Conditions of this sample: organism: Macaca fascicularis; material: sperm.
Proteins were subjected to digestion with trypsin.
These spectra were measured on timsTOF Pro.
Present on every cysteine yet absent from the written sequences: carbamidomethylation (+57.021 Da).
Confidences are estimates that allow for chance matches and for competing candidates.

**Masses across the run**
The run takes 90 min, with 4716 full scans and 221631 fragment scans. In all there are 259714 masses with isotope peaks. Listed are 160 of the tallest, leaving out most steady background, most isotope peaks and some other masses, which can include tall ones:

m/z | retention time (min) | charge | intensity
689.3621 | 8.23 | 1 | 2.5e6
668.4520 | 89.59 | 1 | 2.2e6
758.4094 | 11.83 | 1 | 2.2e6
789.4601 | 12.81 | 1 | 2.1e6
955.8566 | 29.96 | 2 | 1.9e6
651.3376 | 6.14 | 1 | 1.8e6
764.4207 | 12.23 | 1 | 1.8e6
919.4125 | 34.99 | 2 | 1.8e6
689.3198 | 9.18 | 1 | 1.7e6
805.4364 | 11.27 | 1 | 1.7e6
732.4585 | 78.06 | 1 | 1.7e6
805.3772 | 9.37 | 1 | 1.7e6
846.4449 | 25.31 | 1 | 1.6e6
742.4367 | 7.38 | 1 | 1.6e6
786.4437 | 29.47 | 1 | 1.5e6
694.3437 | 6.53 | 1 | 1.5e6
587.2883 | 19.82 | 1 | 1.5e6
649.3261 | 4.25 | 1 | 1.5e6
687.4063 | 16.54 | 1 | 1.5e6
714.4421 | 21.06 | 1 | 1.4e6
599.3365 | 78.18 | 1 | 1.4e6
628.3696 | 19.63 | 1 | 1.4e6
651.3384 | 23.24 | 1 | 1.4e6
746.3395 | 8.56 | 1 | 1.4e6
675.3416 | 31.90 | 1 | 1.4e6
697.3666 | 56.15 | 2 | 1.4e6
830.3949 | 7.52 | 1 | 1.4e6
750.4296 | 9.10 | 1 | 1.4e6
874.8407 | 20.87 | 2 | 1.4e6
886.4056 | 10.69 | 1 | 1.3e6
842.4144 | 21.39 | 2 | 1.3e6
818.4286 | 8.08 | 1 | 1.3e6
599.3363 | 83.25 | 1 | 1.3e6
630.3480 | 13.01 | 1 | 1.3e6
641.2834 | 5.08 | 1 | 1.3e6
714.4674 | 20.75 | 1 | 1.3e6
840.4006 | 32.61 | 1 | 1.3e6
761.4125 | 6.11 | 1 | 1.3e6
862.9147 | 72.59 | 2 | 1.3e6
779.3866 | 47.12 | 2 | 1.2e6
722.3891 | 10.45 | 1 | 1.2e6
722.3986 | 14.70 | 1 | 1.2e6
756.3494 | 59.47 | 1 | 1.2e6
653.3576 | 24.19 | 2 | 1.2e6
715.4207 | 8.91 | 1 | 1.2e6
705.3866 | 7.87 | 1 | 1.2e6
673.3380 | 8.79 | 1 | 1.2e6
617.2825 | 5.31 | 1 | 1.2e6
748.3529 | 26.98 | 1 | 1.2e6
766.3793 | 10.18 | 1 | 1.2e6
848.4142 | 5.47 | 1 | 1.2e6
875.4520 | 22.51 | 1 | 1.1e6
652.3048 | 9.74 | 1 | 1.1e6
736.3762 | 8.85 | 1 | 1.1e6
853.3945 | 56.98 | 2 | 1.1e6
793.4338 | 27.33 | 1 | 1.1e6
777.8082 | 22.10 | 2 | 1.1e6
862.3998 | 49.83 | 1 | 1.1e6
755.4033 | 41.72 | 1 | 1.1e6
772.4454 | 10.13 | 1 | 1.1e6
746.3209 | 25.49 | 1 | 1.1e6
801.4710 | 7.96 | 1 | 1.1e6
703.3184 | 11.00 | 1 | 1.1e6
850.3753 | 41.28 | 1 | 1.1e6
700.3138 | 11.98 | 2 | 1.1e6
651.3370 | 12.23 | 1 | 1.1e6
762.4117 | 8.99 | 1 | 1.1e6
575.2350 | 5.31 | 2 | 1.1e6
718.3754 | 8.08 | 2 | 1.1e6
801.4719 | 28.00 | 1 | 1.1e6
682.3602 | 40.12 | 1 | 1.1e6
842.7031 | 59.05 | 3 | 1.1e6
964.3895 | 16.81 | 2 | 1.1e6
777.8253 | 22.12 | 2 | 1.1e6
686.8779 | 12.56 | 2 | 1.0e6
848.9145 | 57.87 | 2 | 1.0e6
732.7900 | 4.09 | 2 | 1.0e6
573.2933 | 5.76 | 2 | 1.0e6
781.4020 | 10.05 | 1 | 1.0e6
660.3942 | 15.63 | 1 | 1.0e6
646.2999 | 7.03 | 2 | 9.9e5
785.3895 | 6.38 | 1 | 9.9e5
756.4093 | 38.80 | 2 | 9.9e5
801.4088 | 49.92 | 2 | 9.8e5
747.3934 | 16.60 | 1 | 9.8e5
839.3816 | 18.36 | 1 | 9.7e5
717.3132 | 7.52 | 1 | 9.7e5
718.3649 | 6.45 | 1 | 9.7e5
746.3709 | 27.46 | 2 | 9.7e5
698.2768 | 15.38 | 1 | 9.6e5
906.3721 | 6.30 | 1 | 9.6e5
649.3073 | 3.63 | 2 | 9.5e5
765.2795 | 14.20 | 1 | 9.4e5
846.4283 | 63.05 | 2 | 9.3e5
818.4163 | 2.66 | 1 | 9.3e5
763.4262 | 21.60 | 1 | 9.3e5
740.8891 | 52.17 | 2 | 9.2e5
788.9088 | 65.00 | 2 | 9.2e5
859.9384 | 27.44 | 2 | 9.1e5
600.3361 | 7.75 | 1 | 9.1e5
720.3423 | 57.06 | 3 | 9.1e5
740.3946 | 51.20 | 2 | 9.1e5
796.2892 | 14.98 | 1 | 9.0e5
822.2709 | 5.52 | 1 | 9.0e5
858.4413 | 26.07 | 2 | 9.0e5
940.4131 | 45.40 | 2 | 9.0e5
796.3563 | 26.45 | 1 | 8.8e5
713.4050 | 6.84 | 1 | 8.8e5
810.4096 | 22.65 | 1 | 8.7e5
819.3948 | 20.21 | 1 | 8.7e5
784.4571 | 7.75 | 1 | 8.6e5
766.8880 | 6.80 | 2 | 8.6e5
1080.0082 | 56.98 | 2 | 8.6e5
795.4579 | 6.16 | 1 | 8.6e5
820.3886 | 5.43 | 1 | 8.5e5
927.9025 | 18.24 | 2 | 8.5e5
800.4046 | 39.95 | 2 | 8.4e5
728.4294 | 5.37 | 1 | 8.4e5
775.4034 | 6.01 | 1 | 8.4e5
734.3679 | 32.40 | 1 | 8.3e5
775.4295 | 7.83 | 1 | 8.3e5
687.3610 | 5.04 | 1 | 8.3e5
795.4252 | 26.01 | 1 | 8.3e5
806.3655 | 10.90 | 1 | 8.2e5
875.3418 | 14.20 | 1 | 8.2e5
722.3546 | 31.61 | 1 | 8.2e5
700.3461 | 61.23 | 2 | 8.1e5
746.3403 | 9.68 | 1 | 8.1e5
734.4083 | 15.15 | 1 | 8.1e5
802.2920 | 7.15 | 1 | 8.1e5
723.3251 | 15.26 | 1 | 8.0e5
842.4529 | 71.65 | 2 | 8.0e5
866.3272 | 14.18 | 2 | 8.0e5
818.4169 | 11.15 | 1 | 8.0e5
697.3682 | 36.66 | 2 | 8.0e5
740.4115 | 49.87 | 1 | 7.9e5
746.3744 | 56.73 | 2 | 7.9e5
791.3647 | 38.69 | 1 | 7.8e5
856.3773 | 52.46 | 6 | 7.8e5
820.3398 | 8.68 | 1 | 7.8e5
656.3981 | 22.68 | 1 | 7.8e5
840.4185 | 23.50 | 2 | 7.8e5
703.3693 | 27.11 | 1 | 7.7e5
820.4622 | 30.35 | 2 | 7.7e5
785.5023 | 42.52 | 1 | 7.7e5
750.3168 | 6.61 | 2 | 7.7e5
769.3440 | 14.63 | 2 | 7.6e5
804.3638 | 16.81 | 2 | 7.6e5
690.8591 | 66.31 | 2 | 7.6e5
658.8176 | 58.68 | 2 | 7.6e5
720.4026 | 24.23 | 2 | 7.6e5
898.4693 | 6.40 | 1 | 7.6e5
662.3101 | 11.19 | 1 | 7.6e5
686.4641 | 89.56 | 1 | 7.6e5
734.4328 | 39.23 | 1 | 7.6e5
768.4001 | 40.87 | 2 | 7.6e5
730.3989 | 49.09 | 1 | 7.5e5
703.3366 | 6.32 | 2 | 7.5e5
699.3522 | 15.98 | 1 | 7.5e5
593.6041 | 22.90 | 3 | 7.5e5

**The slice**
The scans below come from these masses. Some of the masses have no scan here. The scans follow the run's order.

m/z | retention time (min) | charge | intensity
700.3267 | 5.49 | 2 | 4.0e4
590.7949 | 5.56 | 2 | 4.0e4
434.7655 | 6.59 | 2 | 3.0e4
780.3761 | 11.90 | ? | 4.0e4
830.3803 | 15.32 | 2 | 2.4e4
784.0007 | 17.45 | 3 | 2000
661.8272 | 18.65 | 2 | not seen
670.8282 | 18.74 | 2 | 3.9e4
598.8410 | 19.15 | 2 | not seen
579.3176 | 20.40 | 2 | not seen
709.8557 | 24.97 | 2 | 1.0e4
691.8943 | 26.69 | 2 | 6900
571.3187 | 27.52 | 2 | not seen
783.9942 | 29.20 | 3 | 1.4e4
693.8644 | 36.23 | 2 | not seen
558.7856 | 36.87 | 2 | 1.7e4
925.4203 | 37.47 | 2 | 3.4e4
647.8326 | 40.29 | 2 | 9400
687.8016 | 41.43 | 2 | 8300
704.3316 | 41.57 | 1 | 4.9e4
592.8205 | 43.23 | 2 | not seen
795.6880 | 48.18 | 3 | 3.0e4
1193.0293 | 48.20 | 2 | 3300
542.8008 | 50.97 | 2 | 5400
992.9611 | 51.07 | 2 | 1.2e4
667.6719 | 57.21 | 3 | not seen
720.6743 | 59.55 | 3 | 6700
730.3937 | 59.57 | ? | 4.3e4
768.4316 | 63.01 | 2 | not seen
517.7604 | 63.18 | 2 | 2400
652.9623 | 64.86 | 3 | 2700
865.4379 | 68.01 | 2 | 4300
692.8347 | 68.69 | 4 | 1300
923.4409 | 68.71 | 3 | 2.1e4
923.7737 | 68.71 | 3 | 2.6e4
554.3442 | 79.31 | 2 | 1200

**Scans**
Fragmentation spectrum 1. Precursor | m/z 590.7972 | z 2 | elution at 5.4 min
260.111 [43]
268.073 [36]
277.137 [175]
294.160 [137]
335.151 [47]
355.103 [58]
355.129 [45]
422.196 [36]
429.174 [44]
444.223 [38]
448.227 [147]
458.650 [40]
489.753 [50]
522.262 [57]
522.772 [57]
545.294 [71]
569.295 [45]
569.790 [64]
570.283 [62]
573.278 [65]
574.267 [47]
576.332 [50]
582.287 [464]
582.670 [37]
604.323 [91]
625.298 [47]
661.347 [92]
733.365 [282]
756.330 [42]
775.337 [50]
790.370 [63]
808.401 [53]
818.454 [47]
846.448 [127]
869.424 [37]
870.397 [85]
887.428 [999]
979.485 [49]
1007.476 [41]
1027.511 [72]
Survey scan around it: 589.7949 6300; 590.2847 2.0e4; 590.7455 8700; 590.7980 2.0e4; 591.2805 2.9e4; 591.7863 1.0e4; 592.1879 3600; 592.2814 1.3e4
Sequences that fit:
  HRPNVELCR, probability 98%
Annotation:
- 887.428: y7
- 582.287: parent-NH3^2+
- 733.365: b6
- 277.137: b2-NH3
- 448.227: y3
- 294.160: b2
- 846.448: b7
- 604.323: b5
- 870.397: y7-NH3
- 790.370: y6
- 576.332: a5
- 818.454: a7
- 444.223: y7^2+
- 869.424: y7-H2O

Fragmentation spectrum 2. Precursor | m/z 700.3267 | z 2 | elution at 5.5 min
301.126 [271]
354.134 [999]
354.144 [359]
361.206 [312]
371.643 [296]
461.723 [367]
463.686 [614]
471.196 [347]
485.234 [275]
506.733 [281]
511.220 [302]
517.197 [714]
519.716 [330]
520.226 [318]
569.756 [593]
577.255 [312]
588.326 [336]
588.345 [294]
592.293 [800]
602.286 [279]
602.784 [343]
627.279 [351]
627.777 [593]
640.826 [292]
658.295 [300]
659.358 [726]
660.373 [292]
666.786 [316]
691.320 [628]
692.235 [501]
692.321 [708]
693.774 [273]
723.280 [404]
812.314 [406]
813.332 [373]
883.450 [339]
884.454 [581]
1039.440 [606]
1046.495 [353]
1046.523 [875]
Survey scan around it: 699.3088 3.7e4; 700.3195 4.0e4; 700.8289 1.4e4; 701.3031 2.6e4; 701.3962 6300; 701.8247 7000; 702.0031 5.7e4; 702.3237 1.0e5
Sequences that fit:
  TDHYSHANLVDK, probability 99%
Annotation:
- 1046.523: y9
- 592.293: y10^2+
- 659.358: y6
- 517.197: b4
- 691.320: parent-H2O^2+
- 463.686: b8^2+
- 1039.440: b9
- 569.756: b10^2+
- 812.314: b7
- 723.280: b6-H2O
- 354.144: b3
- 627.279: b11^2+
- 883.450: y8
- 588.326: y5
- 520.226: b9^2+
- 361.206: y3
- 511.220: b9-H2O^2+

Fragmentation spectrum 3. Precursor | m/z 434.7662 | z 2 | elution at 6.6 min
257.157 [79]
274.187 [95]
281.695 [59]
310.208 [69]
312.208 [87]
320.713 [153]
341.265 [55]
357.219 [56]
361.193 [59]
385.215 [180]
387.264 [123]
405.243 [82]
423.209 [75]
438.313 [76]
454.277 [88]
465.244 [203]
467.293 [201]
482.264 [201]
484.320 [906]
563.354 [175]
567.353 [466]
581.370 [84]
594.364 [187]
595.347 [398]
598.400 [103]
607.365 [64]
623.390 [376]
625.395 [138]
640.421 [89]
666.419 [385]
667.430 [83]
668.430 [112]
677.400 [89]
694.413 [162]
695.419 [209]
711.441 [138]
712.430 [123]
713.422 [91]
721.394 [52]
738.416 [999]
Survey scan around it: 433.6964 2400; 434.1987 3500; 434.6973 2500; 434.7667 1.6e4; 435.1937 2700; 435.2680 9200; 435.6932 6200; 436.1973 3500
Sequences that fit:
  LDRPLVR, probability 98%
Annotation:
- 738.416: y6-NH3
- 484.320: y4
- 567.353: a5
- 595.347: b5
- 666.419: a6
- 623.390: y5-NH3
- 465.244: b4-NH3
- 482.264: b4
- 467.293: y4-NH3
- 385.215: b3
- 694.413: b6
- 320.713: y5^2+
- 387.264: y3
- 274.187: y2
- 677.400: b6-NH3
- 640.421: y5
- 257.157: y2-NH3
- 310.208: internal PLV
- 357.219: a3

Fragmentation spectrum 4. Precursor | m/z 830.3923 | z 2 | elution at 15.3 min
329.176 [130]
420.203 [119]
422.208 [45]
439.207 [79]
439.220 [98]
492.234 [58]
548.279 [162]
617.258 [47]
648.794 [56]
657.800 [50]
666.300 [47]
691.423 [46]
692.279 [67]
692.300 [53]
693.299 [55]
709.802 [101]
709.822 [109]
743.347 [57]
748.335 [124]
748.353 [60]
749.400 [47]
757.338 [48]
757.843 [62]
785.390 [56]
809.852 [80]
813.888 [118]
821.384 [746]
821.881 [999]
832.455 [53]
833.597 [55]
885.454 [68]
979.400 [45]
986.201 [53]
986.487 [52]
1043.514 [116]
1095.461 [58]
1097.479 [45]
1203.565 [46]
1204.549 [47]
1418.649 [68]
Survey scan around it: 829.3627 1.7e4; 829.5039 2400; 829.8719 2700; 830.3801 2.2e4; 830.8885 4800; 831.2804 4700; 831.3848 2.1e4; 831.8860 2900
Sequences that fit:
  QISQCGTHTVCQLK, probability 99%
Annotation:
- 821.881: parent-NH3^2+
- 821.384: parent-H2O^2+
- 548.279: y4
- 329.176: b3
- 748.335: b13-H2O^2+
- 1043.514: y9
- 709.822: y12^2+
- 439.220: b4-H2O
- 885.454: y7
- 1418.649: y12
- 757.843: y13-NH3^2+
- 1095.461: b10-NH3
- 692.300: b12-NH3^2+
- 986.487: y8
- 657.800: y11-NH3^2+
- 757.338: b13^2+
- 617.258: b5
- 666.300: y11^2+
- 1203.565: y10

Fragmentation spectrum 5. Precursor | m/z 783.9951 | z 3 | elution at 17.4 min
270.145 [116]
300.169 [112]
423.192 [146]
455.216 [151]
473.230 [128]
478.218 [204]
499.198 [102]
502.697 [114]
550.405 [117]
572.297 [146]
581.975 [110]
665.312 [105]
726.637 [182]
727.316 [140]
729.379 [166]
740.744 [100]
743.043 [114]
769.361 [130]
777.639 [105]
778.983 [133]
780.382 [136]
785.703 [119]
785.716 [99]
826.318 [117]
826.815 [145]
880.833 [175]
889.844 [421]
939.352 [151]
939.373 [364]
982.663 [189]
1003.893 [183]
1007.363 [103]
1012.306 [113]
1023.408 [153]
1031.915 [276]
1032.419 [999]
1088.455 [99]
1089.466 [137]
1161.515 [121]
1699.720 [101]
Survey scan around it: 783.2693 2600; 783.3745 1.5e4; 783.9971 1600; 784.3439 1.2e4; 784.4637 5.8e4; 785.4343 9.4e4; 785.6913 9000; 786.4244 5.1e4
Sequences that fit:
  SSIGQVQSYMEHHCNNSTDR, probability 90%
Annotation:
- 889.844: y14^2+
- 939.373: y15^2+
- 1031.915: y17^2+
- 478.218: y4
- 880.833: y14-H2O^2+
- 1023.408: y17-NH3^2+
- 455.216: b5-H2O
- 572.297: b6
- 473.230: b5
- 270.145: b3-H2O
- 1088.455: y18^2+

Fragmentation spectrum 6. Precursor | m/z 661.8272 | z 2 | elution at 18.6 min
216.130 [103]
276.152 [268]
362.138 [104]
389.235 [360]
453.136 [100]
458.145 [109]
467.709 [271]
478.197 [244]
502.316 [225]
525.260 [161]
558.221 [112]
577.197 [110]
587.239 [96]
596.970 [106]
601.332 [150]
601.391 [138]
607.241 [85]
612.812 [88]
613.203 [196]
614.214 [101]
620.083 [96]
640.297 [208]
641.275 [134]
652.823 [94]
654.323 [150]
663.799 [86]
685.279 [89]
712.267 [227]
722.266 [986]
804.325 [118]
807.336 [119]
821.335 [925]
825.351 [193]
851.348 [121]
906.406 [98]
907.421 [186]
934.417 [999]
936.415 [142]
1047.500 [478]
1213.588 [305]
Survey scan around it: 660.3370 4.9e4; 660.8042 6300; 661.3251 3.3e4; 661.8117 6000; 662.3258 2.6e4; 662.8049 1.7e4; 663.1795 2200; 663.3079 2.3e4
Sequences that fit:
  HT[Dehydrated]DAAEDVLLEK, probability 45%
  HTD[Dehydrated]AAEDVLLEK, probability 30%
  none of these, probability 25%
Annotation for the leading candidate:
- 934.417: b9
- 722.266: b7
- 821.335: b8
- 1047.500: b10
- 389.235: y3
- 467.709: b9^2+
- 276.152: y2
- 478.197: b5
- 502.316: y4
- 601.391: y5
- 652.823: parent-H2O^2+
- 607.241: b6

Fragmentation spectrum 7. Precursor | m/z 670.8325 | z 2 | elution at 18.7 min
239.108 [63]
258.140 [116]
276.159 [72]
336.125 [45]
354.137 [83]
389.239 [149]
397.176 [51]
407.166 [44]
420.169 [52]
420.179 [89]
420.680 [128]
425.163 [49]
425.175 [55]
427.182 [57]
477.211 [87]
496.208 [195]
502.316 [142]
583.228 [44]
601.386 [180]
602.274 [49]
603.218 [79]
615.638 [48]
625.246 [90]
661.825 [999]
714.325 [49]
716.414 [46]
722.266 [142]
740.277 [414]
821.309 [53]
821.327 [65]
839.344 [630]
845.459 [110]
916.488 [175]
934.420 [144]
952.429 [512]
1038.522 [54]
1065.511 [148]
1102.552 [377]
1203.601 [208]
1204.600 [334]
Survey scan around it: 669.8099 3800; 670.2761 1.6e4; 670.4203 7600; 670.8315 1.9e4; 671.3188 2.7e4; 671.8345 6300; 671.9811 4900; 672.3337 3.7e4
Sequences that fit:
  HTDAAEDVLLEK, probability 99%
Annotation:
- 661.825: parent-H2O^2+
- 839.344: b8
- 952.429: b9
- 740.277: b7
- 1102.552: y10
- 1203.601: y11
- 496.208: b5
- 601.386: y5
- 916.488: y8
- 389.239: y3
- 1065.511: b10
- 934.420: b9-H2O
- 502.316: y4
- 722.266: b7-H2O
- 258.140: y2-H2O
- 845.459: y7
- 625.246: b6
- 420.179: b8^2+
- 354.137: b3
- 821.327: b8-H2O
- 239.108: b2
- 425.175: b4
- 716.414: y6
- 336.125: b3-H2O
- 407.166: b4-H2O

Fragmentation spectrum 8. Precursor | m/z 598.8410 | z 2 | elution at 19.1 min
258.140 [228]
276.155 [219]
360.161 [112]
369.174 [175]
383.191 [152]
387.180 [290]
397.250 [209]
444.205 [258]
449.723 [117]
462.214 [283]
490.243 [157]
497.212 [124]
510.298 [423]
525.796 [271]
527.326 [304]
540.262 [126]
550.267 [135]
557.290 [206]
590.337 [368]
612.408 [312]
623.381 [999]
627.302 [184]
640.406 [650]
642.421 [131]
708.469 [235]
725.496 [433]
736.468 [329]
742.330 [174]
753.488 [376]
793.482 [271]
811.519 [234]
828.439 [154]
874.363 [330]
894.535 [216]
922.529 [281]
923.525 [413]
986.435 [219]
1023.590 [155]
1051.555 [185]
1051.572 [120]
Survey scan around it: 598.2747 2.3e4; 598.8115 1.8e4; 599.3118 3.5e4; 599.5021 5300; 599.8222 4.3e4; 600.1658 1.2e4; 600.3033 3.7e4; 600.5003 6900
Sequences that fit:
  RLVSALIGE[Dehydrated]EK, probability 50%
  RLVSALIGEE[Dehydrated]K, probability 20%
  none of these, probability 30%
Annotation for the leading candidate:
- 623.381: b6-NH3
- 640.406: b6
- 725.496: a7
- 510.298: b5-NH3
- 753.488: b7
- 590.337: parent-NH3^2+
- 736.468: b7-NH3
- 527.326: b5
- 387.180: y3
- 525.796: b10^2+
- 793.482: b8-NH3
- 444.205: y4
- 258.140: y2-H2O
- 276.155: y2
- 397.250: b8-NH3^2+
- 557.290: y5
- 369.174: y3-H2O
- 828.439: y8
- 540.262: y5-NH3

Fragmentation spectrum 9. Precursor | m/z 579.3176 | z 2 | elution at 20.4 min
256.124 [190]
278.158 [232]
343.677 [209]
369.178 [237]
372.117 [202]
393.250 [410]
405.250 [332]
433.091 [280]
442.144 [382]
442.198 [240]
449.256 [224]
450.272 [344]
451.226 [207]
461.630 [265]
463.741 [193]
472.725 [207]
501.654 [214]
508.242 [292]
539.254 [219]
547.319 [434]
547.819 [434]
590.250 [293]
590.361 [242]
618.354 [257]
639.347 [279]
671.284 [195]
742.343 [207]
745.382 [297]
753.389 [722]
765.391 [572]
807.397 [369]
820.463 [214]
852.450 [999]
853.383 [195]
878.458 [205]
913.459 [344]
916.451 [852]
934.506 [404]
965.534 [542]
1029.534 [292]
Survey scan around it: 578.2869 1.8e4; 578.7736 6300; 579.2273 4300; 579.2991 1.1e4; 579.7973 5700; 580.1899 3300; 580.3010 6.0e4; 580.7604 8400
Sequences that fit:
  KLYNVM[Oxidation]FVK, probability 99%
Annotation:
- 852.450: y7-CH4SO
- 916.451: y7
- 753.389: y6
- 765.391: b6
- 965.534: y8-CH4SO
- 547.319: parent-CH4SO^2+
- 547.819: parent-CH4SO^2+ iso1
- 393.250: y3
- 405.250: b3
- 1029.534: y8
- 639.347: y5
- 618.354: b5
- 590.361: a5

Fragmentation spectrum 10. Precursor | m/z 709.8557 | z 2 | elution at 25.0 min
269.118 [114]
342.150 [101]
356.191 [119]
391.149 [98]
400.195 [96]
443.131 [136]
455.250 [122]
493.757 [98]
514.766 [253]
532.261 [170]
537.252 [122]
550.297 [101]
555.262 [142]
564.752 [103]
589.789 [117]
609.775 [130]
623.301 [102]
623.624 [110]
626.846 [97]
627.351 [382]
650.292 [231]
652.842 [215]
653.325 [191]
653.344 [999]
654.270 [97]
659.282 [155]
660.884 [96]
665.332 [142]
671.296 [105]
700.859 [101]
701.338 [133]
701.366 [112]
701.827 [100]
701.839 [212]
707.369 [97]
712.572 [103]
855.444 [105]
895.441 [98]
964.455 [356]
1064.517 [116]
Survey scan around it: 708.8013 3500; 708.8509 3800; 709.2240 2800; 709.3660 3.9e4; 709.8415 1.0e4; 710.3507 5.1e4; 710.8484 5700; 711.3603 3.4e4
Sequences that fit:
  LQNVGQNHAYFK, probability 70%
  none of these, probability 30%
Annotation:
- 964.455: y8
- 701.839: parent-NH3^2+ iso1
- 653.325: y11^2+
- 532.261: y9^2+
- 665.332: y5
- 701.338: parent-NH3^2+
- 455.250: b4
- 356.191: b3
- 701.366: parent-H2O^2+ iso1
- 623.301: b6-NH3
- 700.859: parent-H2O^2+

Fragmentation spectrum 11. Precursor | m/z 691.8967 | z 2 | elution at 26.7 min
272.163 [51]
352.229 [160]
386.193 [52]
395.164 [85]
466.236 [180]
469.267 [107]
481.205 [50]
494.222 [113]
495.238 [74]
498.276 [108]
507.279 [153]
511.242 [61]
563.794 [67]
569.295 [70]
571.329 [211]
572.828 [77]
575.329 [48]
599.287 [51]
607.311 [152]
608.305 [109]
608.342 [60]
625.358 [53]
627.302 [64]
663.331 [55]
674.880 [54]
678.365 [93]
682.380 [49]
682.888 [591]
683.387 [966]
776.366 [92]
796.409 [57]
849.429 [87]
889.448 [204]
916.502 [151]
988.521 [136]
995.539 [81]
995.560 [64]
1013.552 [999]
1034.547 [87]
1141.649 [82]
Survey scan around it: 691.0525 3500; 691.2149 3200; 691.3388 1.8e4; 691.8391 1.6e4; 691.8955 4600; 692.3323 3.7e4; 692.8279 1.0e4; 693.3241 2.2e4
Sequences that fit:
  QLKPGGTALEGIAK, probability 90%
Annotation:
- 1013.552: y11
- 683.387: parent-NH3^2+
- 682.888: parent-H2O^2+
- 571.329: y12^2+
- 352.229: b3-H2O
- 507.279: y11^2+
- 916.502: y10
- 498.276: b10^2+
- 1034.547: b11-H2O
- 1141.649: y12
- 995.539: b10
- 682.380: b7

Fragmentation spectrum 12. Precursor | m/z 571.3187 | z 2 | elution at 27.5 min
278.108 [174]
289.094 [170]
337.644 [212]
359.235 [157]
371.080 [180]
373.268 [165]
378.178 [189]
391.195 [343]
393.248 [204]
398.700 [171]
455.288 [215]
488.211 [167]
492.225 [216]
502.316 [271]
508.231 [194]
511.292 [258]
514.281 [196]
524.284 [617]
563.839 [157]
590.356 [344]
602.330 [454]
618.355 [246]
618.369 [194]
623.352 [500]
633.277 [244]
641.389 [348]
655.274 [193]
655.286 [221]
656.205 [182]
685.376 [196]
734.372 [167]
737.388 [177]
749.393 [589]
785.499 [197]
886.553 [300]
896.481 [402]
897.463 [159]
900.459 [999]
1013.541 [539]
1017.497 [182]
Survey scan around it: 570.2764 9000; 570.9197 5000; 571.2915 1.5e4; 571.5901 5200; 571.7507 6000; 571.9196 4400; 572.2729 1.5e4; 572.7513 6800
Against scan 9, this peptide measures about 16.00 Da lighter. Shared peaks include that scan's b5 and y3. Shifted by that mass: scan 9's b6 to 749.393, y5 to 623.352, y6 to 737.388, y7 to 900.459, y8 to 1013.541.
Sequences that fit:
  KLYNVMFVK, probability 99%
Annotation:
- 900.459: y7
- 524.284: y4
- 749.393: b6
- 1013.541: y8
- 623.352: y5
- 391.195: internal LYN
- 618.355: b5
- 492.225: internal NVMF
- 393.248: y3
- 378.178: internal VMF
- 737.388: y6

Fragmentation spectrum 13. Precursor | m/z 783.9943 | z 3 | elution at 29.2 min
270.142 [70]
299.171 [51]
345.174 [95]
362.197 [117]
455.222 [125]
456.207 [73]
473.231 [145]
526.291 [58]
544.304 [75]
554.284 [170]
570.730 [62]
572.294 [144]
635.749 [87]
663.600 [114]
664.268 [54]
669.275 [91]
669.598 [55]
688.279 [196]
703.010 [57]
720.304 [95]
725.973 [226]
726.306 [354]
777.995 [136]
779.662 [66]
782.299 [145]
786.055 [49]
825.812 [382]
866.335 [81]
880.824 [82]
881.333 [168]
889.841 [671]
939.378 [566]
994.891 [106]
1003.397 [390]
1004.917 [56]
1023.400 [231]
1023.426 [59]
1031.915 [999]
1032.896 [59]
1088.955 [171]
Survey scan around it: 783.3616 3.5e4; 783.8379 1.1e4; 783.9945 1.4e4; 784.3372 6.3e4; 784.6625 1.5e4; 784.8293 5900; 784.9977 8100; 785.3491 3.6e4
Same precursor as scan 5, but 12 min later. The peaks in common include that scan's b5, b6, y14^2+, y15^2+ and y17^2+.
Sequences that fit:
  SSIGQVQSYMEHHCNNSTDR, probability 90%
Annotation:
- 1031.915: y17^2+
- 889.841: y14^2+
- 939.378: y15^2+
- 1003.397: y8
- 825.812: y13^2+
- 726.306: y18^3+ iso1
- 1023.400: y17-NH3^2+
- 725.973: y18^3+
- 688.279: y17^3+
- 554.284: b6-H2O
- 881.333: y14-NH3^2+
- 473.231: b5
- 782.299: y12^2+
- 572.294: b6
- 777.995: parent-H2O^3+
- 455.222: b5-H2O
- 994.891: y16-NH3^2+
- 345.174: b4
- 866.335: y7
- 544.304: a6
- 456.207: b5-NH3
- 270.142: b3-H2O
- 570.730: y9^2+
- 299.171: internal IGQ

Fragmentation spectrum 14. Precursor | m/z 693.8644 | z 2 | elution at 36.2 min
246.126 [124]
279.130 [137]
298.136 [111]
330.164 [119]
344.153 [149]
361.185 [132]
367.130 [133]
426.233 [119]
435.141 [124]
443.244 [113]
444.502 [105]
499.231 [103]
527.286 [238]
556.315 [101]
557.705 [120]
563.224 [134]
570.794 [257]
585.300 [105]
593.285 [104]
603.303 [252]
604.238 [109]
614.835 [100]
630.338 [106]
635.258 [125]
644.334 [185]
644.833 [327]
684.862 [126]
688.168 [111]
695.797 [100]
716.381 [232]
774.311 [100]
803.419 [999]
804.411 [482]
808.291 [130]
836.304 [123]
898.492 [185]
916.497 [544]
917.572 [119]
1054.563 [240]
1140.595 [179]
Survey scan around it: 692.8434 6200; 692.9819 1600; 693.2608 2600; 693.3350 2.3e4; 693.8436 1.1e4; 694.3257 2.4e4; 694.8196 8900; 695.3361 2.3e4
Sequences that fit:
  VFSHLSLELADR, probability 99%
Annotation:
- 803.419: y7
- 916.497: y8
- 570.794: y10^2+
- 603.303: y5
- 527.286: y9^2+
- 716.381: y6
- 644.334: y11^2+
- 898.492: y8-H2O
- 1140.595: y10
- 344.153: y3-NH3
- 361.185: y3
- 684.862: parent-H2O^2+
- 330.164: internal SLE
- 443.244: internal LSLE
- 585.300: y5-H2O

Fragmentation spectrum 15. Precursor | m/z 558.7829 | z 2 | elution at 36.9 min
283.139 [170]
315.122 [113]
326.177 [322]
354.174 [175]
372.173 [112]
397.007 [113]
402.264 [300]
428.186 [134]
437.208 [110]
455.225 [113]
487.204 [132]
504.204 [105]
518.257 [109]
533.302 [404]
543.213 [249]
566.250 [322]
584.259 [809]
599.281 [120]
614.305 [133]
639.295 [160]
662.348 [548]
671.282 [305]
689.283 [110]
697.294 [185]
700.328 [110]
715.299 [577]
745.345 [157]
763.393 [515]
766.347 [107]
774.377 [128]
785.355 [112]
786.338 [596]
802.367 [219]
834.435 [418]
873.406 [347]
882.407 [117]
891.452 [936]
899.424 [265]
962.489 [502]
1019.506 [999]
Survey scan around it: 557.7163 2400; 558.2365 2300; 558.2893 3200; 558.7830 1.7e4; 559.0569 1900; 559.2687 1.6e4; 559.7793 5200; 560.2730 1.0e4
Sequences that fit:
  PGAGATEMALAK, probability 99%
Annotation:
- 1019.506: y11
- 891.452: y9
- 584.259: b7
- 786.338: b9
- 715.299: b8
- 662.348: y6
- 763.393: y7
- 962.489: y10
- 834.435: y8
- 533.302: y5
- 326.177: a5
- 566.250: b7-H2O
- 402.264: y4
- 899.424: b10
- 697.294: b8-H2O
- 354.174: b5
- 283.139: b4
- 455.225: b6
- 437.208: b6-H2O

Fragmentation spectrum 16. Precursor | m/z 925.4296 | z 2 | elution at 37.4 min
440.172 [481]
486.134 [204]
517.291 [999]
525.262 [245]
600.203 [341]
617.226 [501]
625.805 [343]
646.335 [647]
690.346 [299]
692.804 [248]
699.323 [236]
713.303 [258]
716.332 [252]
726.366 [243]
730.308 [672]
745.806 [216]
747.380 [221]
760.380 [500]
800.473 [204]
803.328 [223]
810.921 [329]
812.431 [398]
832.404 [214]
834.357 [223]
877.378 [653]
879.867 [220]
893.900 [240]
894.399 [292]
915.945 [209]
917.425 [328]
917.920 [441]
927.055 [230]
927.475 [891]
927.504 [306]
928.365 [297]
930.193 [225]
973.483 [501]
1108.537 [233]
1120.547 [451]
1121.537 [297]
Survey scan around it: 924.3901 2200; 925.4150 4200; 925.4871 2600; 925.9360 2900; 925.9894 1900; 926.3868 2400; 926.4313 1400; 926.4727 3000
Sequences that fit:
  IN[Deamidated]NNCIFNVNEPATTK, probability 55%
  INN[Deamidated]NCIFNVNEPATTK, probability 25%
  INNN[Deamidated]CIFNVNEPATTK, probability 10%
Annotation for the leading candidate:
- 517.291: y5
- 730.308: b6
- 877.378: b7
- 646.335: y6
- 617.226: b5
- 973.483: y9
- 760.380: y7
- 440.172: b4-NH3
- 1120.547: y10
- 600.203: b5-NH3

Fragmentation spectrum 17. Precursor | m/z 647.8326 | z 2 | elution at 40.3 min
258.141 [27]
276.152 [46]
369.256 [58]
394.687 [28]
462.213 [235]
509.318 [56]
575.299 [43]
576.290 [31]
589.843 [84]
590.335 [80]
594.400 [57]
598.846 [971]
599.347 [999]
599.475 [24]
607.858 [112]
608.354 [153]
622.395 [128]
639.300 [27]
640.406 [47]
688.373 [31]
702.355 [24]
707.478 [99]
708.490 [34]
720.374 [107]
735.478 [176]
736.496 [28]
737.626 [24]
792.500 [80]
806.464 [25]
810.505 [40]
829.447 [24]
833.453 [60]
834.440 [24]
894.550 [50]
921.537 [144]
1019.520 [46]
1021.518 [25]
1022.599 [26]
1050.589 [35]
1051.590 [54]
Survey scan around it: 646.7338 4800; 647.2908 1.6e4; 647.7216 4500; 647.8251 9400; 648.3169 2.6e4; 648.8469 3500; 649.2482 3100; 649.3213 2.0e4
Sequences that fit:
  RLVS[Phospho]ALIGEEK, probability 98%
Annotation:
- 599.347: parent-H3PO4^2+ iso1
- 598.846: parent-H3PO4^2+
- 462.213: y4
- 735.478: b7-H3PO4
- 921.537: b9-H3PO4
- 622.395: b6-H3PO4
- 720.374: b6
- 792.500: b8-H3PO4
- 833.453: b7
- 369.256: b3
- 509.318: b5-H3PO4
- 276.152: y2
- 1019.520: b9
- 575.299: y5
- 1050.589: b10-H3PO4
- 688.373: y6
- 258.141: y2-H2O
- 702.355: b6-H2O

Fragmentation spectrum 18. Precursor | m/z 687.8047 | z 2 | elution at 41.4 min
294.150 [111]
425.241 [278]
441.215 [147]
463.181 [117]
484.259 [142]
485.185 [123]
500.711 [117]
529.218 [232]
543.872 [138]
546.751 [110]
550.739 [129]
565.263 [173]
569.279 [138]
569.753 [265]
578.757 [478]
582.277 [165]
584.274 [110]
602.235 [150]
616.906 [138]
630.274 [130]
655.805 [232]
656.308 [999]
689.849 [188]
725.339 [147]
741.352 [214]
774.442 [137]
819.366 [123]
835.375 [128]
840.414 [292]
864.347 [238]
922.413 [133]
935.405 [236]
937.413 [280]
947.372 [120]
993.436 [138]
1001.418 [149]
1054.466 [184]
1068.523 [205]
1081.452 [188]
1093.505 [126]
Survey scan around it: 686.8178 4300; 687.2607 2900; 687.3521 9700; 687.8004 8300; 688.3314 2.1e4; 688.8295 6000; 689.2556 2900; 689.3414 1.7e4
Sequences that fit:
  FAVGHGSYDFM[Oxidation]K, probability 99%
Annotation:
- 656.308: b7
- 578.757: y10^2+
- 569.753: y10-H2O^2+
- 529.218: y9^2+
- 655.805: parent-CH4SO^2+
- 1081.452: b10
- 441.215: y3
- 569.279: b6
- 993.436: y9-CH4SO
- 819.366: b8
- 500.711: y8^2+
- 294.150: y2
- 546.751: y10-CH4SO^2+

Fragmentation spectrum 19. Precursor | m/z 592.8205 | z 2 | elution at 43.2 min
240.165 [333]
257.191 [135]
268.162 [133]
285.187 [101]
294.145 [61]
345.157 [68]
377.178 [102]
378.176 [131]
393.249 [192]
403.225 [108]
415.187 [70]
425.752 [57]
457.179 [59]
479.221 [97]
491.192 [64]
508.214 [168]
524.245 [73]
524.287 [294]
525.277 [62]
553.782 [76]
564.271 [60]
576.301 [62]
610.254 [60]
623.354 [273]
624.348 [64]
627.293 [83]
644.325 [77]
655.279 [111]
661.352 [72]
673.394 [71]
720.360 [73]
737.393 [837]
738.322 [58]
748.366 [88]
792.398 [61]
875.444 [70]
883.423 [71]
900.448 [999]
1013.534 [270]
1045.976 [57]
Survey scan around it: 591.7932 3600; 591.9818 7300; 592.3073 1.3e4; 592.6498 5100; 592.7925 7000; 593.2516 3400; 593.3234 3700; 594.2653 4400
Against scan 12, this peptide measures about 43.00 Da heavier. Shared peaks include scan 12's y3, y4, y5, y6, y7 and y8. Shifted by that mass: that scan's b5 to 661.352, b6 to 792.398.
Sequences that fit:
  K[Carbamyl]LYNVMFVK, probability 80%
  [Carbamyl]-KLYNVMFVK, probability 10%
Annotation for the leading candidate:
- 900.448: y7
- 737.393: y6
- 524.287: y4
- 623.354: y5
- 1013.534: y8
- 393.249: y3
- 508.214: internal YNVM
- 257.191: a2
- 268.162: b2-NH3
- 377.178: internal YNV
- 285.187: b2
- 644.325: b5-NH3
- 720.360: y6-NH3
- 661.352: b5
- 883.423: y7-NH3
- 345.157: internal NVM
- 792.398: b6

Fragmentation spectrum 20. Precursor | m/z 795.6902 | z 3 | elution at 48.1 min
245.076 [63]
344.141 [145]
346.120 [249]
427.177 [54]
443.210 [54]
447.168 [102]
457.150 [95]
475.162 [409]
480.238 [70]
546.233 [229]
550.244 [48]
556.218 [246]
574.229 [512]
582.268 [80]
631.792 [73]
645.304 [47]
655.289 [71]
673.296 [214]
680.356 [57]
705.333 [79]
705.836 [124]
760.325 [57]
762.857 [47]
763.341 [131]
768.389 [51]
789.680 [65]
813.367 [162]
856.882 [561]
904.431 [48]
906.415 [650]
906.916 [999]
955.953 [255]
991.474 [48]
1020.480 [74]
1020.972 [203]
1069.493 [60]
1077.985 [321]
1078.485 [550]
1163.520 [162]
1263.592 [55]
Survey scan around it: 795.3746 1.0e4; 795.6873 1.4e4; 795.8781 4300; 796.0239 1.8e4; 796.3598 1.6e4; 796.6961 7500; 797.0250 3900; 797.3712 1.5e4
Sequences that fit:
  TEDEVVSTDFVGDSHSSIFDAK, probability 99%
Annotation:
- 906.916: y17^2+ iso1
- 906.415: y17^2+
- 856.882: y16^2+
- 1078.485: y20^2+ iso1
- 574.229: b5
- 475.162: b4
- 1077.985: y20^2+
- 955.953: y18^2+
- 346.120: b3
- 556.218: b5-H2O
- 546.233: a5
- 673.296: b6
- 1163.520: y11
- 813.367: y15^2+
- 344.141: internal DEV
- 705.836: y13^2+ iso1
- 447.168: a4
- 457.150: b4-H2O
- 582.268: y11^2+
- 705.333: y13^2+
- 1020.480: y19^2+
- 631.792: y12^2+
- 655.289: b6-H2O
- 480.238: y4
- 789.680: parent-H2O^3+
- 245.076: internal ED
- 760.325: b7
- 680.356: y6
- 443.210: internal DEVV
- 991.474: y9
- 645.304: a6

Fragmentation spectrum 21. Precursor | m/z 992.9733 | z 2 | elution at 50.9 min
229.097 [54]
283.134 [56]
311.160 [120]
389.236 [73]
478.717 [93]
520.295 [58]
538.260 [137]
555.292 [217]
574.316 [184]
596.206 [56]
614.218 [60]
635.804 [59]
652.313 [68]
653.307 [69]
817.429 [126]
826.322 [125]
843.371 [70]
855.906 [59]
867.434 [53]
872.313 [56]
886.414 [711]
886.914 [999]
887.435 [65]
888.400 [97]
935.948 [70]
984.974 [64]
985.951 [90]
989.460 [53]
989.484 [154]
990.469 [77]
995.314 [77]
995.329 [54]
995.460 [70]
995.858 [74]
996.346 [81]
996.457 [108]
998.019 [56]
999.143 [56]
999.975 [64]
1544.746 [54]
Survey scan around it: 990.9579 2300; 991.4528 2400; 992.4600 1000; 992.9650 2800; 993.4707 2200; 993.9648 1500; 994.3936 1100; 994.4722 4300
Sequences that fit:
  NVPMLYFMGDKDGQLEK, probability 90%
Annotation:
- 886.914: y15^2+ iso1
- 886.414: y15^2+
- 555.292: b5
- 574.316: y5
- 989.484: y9
- 538.260: b5-NH3
- 817.429: y7
- 996.457: b8
- 389.236: y3
- 935.948: y16^2+
- 652.313: internal PMLYF

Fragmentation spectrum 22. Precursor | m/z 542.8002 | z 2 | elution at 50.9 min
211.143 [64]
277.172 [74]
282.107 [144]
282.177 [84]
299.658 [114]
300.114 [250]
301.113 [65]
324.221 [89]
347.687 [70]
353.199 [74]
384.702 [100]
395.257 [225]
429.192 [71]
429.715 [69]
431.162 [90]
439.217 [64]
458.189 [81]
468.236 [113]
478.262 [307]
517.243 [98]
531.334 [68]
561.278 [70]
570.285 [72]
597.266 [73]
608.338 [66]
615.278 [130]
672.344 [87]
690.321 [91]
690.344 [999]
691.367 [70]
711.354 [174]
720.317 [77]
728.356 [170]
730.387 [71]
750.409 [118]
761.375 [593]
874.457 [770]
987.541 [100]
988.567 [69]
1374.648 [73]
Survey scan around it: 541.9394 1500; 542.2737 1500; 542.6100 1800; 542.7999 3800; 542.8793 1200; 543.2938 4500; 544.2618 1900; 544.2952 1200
Sequences that fit:
  PLLAPDSMLK, probability 99%
Annotation:
- 690.344: y6
- 874.457: y8
- 761.375: y7
- 478.262: y4
- 300.114: internal PDS
- 395.257: b4
- 282.107: internal PDS-H2O
- 987.541: y9
- 324.221: b3
- 282.177: internal LAP
- 211.143: b2

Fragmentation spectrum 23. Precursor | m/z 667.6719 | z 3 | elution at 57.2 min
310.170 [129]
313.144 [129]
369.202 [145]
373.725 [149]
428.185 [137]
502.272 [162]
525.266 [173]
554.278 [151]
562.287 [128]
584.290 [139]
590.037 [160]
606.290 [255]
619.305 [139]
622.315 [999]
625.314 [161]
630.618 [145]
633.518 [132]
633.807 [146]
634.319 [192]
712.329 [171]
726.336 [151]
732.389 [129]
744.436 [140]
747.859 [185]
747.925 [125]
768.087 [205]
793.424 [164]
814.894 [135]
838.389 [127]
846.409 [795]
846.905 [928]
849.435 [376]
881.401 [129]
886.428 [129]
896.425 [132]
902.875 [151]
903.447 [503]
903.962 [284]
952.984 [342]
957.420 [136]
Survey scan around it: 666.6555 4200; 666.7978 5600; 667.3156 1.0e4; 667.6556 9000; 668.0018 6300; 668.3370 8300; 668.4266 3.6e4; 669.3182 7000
Sequences that fit:
  PVLPTVHYNMGGIPTNYK, probability 90%
Annotation:
- 622.315: y5
- 846.905: y15^2+ iso1
- 846.409: y15^2+
- 849.435: y8
- 525.266: y4
- 502.272: b9-H2O^2+
- 625.314: b12-NH3^2+
- 633.807: b12^2+
- 744.436: b7
- 310.170: y2

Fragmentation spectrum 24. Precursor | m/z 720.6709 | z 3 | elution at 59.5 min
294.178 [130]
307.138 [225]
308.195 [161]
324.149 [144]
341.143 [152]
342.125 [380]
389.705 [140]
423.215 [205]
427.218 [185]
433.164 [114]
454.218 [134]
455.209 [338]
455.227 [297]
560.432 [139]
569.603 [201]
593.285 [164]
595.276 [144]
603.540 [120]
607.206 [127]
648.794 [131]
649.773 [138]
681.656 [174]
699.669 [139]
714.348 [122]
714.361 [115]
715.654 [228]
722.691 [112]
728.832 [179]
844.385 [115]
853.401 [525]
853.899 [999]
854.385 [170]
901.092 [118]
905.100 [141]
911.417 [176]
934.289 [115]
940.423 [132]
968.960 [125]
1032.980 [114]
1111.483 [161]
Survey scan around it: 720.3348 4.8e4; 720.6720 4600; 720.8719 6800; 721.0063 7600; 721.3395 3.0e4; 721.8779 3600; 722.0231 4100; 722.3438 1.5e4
Sequences that fit: no reliable match

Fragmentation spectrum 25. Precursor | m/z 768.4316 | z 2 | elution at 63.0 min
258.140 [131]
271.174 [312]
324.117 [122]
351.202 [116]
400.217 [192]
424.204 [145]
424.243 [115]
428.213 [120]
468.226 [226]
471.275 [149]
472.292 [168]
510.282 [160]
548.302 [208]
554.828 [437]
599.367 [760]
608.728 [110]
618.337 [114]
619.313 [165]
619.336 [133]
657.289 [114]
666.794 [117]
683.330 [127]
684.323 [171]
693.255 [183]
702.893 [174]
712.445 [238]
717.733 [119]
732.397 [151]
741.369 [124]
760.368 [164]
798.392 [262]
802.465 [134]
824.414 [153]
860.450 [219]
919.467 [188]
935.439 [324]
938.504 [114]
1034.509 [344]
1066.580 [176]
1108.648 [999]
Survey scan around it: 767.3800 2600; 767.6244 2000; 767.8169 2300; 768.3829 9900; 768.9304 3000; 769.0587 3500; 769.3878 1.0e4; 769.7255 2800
Sequences that fit:
  AAGVEPDAILKPELL, probability 85%
  none of these, probability 15%
Annotation:
- 1108.648: y10
- 599.367: y5
- 554.828: y10^2+
- 712.445: y6
- 400.217: a5
- 919.467: b10-H2O
- 702.893: b14^2+
- 824.414: b9
- 471.275: y4
- 619.336: y11^2+
- 428.213: b5

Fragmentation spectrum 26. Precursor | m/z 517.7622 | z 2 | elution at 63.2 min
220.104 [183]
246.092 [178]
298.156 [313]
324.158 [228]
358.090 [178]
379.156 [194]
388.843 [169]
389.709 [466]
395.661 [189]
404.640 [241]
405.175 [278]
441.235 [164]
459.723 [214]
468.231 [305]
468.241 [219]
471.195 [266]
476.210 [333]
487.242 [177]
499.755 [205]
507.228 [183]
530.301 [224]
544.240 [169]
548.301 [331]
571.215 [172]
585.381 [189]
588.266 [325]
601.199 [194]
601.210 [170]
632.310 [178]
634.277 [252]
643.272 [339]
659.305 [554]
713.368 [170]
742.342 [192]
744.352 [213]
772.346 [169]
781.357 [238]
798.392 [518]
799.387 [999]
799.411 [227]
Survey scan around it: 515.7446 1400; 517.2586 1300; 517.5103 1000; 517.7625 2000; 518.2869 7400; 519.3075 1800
Sequences that fit:
  VHSYTATQK, probability 99%
Annotation:
- 659.305: b6
- 798.392: y7
- 548.301: y5
- 588.266: b5
- 468.231: y8^2+
- 781.357: y7-NH3
- 324.158: b3
- 530.301: y5-H2O
- 459.723: y8-NH3^2+
- 742.342: b7-H2O

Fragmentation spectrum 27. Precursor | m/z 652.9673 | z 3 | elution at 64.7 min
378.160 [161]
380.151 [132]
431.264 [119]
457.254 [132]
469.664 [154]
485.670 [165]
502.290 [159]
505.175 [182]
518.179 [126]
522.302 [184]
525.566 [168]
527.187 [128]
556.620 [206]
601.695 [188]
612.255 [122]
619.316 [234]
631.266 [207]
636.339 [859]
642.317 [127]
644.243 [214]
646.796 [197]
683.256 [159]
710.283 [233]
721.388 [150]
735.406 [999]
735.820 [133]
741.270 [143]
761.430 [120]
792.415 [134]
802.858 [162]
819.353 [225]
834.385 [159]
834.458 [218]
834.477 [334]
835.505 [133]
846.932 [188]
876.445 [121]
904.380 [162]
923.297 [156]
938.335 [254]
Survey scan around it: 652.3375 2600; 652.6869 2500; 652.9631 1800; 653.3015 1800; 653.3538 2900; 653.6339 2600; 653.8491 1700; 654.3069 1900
Sequences that fit:
  WLSDECM[Oxidation]NAVVNFLSR, probability 90%
Annotation:
- 735.406: y6
- 636.339: y5
- 834.477: y7
- 938.335: b7
- 619.316: y5-NH3
- 631.266: b5
- 522.302: y4

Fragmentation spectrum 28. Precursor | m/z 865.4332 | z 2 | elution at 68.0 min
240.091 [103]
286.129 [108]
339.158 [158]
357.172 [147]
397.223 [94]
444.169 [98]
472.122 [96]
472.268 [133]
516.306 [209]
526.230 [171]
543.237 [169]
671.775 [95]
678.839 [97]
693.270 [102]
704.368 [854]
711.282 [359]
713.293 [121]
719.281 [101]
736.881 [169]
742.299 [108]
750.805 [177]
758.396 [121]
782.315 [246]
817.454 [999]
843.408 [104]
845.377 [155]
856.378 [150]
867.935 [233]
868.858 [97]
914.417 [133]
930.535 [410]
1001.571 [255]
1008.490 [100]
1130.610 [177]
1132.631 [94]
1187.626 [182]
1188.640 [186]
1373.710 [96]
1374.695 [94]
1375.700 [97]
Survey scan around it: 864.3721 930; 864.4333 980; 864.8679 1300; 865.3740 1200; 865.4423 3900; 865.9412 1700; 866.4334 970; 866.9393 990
Sequences that fit:
  EQVGEGEALLGMDLLR, probability 99%
Annotation:
- 817.454: y7
- 704.368: y6
- 930.535: y8
- 711.282: b7-H2O
- 1001.571: y9
- 782.315: b8-H2O
- 516.306: y4
- 1187.626: y11
- 1130.610: y10
- 543.237: b5
- 736.881: y14^2+
- 339.158: b3-H2O
- 357.172: b3
- 240.091: b2-H2O
- 1008.490: b10-H2O
- 678.839: y13-NH3^2+
- 1373.710: y13

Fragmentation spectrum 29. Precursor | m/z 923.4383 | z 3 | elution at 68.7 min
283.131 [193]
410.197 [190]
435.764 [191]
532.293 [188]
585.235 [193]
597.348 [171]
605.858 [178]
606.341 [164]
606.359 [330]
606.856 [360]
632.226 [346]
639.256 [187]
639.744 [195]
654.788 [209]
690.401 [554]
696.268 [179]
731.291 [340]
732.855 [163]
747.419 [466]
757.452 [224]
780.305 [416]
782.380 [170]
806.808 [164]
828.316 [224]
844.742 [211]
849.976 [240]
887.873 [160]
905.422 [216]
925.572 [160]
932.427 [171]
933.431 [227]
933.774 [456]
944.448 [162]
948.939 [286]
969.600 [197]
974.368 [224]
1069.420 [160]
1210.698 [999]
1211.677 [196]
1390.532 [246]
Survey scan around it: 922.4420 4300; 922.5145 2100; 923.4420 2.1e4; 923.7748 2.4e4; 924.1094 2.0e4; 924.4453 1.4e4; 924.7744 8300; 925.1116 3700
Sequences that fit:
  DCVGAEVENACANPAPGSVILLENLR, probability 60%
  none of these, probability 40%
Annotation:
- 1210.698: y11
- 632.226: b6
- 731.291: b7
- 1390.532: b13
- 757.452: y6
- 974.368: b9
- 969.600: y8
- 435.764: y7^2+
- 410.197: internal PAPGS
- 605.858: y11^2+
- 597.348: y11-NH3^2+

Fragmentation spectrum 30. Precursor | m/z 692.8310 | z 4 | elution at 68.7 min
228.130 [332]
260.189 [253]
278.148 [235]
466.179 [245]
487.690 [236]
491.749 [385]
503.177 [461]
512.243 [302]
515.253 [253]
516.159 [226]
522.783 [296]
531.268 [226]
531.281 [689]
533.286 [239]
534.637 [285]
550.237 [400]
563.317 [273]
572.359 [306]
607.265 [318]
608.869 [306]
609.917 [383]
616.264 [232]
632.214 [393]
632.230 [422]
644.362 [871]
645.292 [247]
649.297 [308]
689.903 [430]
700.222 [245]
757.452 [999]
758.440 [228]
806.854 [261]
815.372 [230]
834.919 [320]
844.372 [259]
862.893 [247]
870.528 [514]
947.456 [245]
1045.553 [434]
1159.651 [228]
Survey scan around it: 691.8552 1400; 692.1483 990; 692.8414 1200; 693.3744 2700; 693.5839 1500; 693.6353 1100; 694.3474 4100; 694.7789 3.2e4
Sequences that fit:
  DCVGAEVENACANPAPGSVILLENLR, probability 60%
  none of these, probability 40%
Annotation:
- 757.452: y6
- 644.362: y5
- 531.281: y4
- 870.528: y7
- 503.177: b5
- 689.903: y13^2+
- 632.230: b6
- 228.130: internal VGA

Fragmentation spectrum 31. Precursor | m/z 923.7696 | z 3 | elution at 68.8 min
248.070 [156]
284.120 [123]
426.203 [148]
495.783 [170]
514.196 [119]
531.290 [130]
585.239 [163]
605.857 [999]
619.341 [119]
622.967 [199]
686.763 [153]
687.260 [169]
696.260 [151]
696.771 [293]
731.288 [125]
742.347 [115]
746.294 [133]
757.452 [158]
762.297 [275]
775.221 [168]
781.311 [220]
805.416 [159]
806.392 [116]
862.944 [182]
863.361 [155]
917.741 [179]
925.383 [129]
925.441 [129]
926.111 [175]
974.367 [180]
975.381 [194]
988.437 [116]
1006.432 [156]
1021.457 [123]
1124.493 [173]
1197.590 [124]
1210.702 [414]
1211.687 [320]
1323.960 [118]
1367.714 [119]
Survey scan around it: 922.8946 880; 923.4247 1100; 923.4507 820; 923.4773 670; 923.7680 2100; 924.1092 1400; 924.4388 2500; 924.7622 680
Sequences that fit:
  DCVGAEVENACAN[Deamidated]PAPGSVILLENLR, probability 35%
  DCVGAEVEN[Deamidated]ACANPAPGSVILLENLR, probability 20%
  none of these, probability 45%
Annotation for the leading candidate:
- 605.857: y11^2+
- 1210.702: y11
- 862.944: y16^2+
- 974.367: b9
- 757.452: y6
- 248.070: a2
- 531.290: y4
- 731.288: b7
- 284.120: internal AN[Deamidated]P

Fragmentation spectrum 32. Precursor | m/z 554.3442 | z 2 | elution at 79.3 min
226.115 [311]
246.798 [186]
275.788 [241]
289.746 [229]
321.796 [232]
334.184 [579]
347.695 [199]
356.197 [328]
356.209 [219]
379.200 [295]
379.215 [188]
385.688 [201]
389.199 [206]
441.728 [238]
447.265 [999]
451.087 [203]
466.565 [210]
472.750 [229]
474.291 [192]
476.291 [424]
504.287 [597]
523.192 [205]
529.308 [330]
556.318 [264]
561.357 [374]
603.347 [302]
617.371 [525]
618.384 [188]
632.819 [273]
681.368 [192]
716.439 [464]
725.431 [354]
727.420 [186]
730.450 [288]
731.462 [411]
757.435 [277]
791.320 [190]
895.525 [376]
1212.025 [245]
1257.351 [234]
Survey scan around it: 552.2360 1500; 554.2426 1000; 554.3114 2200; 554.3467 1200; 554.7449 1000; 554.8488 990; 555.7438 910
Sequences that fit:
  LVGLPVHLLF, probability 75%
  none of these, probability 25%
Annotation:
- 716.439: b7
- 895.525: y8
- 725.431: y6
- 529.308: y4

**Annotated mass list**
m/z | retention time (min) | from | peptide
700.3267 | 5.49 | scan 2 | TDHYSHANLVDK
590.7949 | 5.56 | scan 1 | HRPNVELCR
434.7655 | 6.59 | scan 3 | LDRPLVR
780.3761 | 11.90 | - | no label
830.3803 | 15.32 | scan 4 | QISQCGTHTVCQLK
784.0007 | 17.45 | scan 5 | SSIGQVQSYMEHHCNNSTDR
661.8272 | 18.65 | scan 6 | HT[Dehydrated]DAAEDVLLEK (only a guess)
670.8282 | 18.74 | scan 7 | HTDAAEDVLLEK
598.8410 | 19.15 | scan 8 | RLVSALIGE[Dehydrated]EK (uncertain)
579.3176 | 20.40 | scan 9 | KLYNVM[Oxidation]FVK
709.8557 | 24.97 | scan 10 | LQNVGQNHAYFK (uncertain)
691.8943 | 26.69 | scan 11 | QLKPGGTALEGIAK
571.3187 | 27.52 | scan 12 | KLYNVMFVK
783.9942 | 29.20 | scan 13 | SSIGQVQSYMEHHCNNSTDR
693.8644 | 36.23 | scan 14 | VFSHLSLELADR
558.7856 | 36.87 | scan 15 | PGAGATEMALAK
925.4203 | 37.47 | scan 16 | IN[Deamidated]NNCIFNVNEPATTK (site uncertain)
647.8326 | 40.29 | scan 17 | RLVS[Phospho]ALIGEEK
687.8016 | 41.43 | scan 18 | FAVGHGSYDFM[Oxidation]K
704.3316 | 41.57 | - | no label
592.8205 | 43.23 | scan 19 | K[Carbamyl]LYNVMFVK (site uncertain)
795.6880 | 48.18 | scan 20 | TEDEVVSTDFVGDSHSSIFDAK
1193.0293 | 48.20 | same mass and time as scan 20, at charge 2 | TEDEVVSTDFVGDSHSSIFDAK
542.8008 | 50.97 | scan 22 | PLLAPDSMLK
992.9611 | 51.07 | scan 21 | NVPMLYFMGDKDGQLEK
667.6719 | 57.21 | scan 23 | PVLPTVHYNMGGIPTNYK
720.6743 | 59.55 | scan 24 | no label
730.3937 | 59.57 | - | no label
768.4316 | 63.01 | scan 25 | AAGVEPDAILKPELL
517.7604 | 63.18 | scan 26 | VHSYTATQK
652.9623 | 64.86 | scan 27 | WLSDECM[Oxidation]NAVVNFLSR
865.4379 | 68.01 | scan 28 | EQVGEGEALLGMDLLR
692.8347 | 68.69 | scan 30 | DCVGAEVENACANPAPGSVILLENLR (uncertain)
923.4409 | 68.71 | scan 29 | DCVGAEVENACANPAPGSVILLENLR (uncertain)
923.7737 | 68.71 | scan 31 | DCVGAEVENACAN[Deamidated]PAPGSVILLENLR (only a guess)
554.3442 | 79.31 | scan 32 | LVGLPVHLLF (uncertain)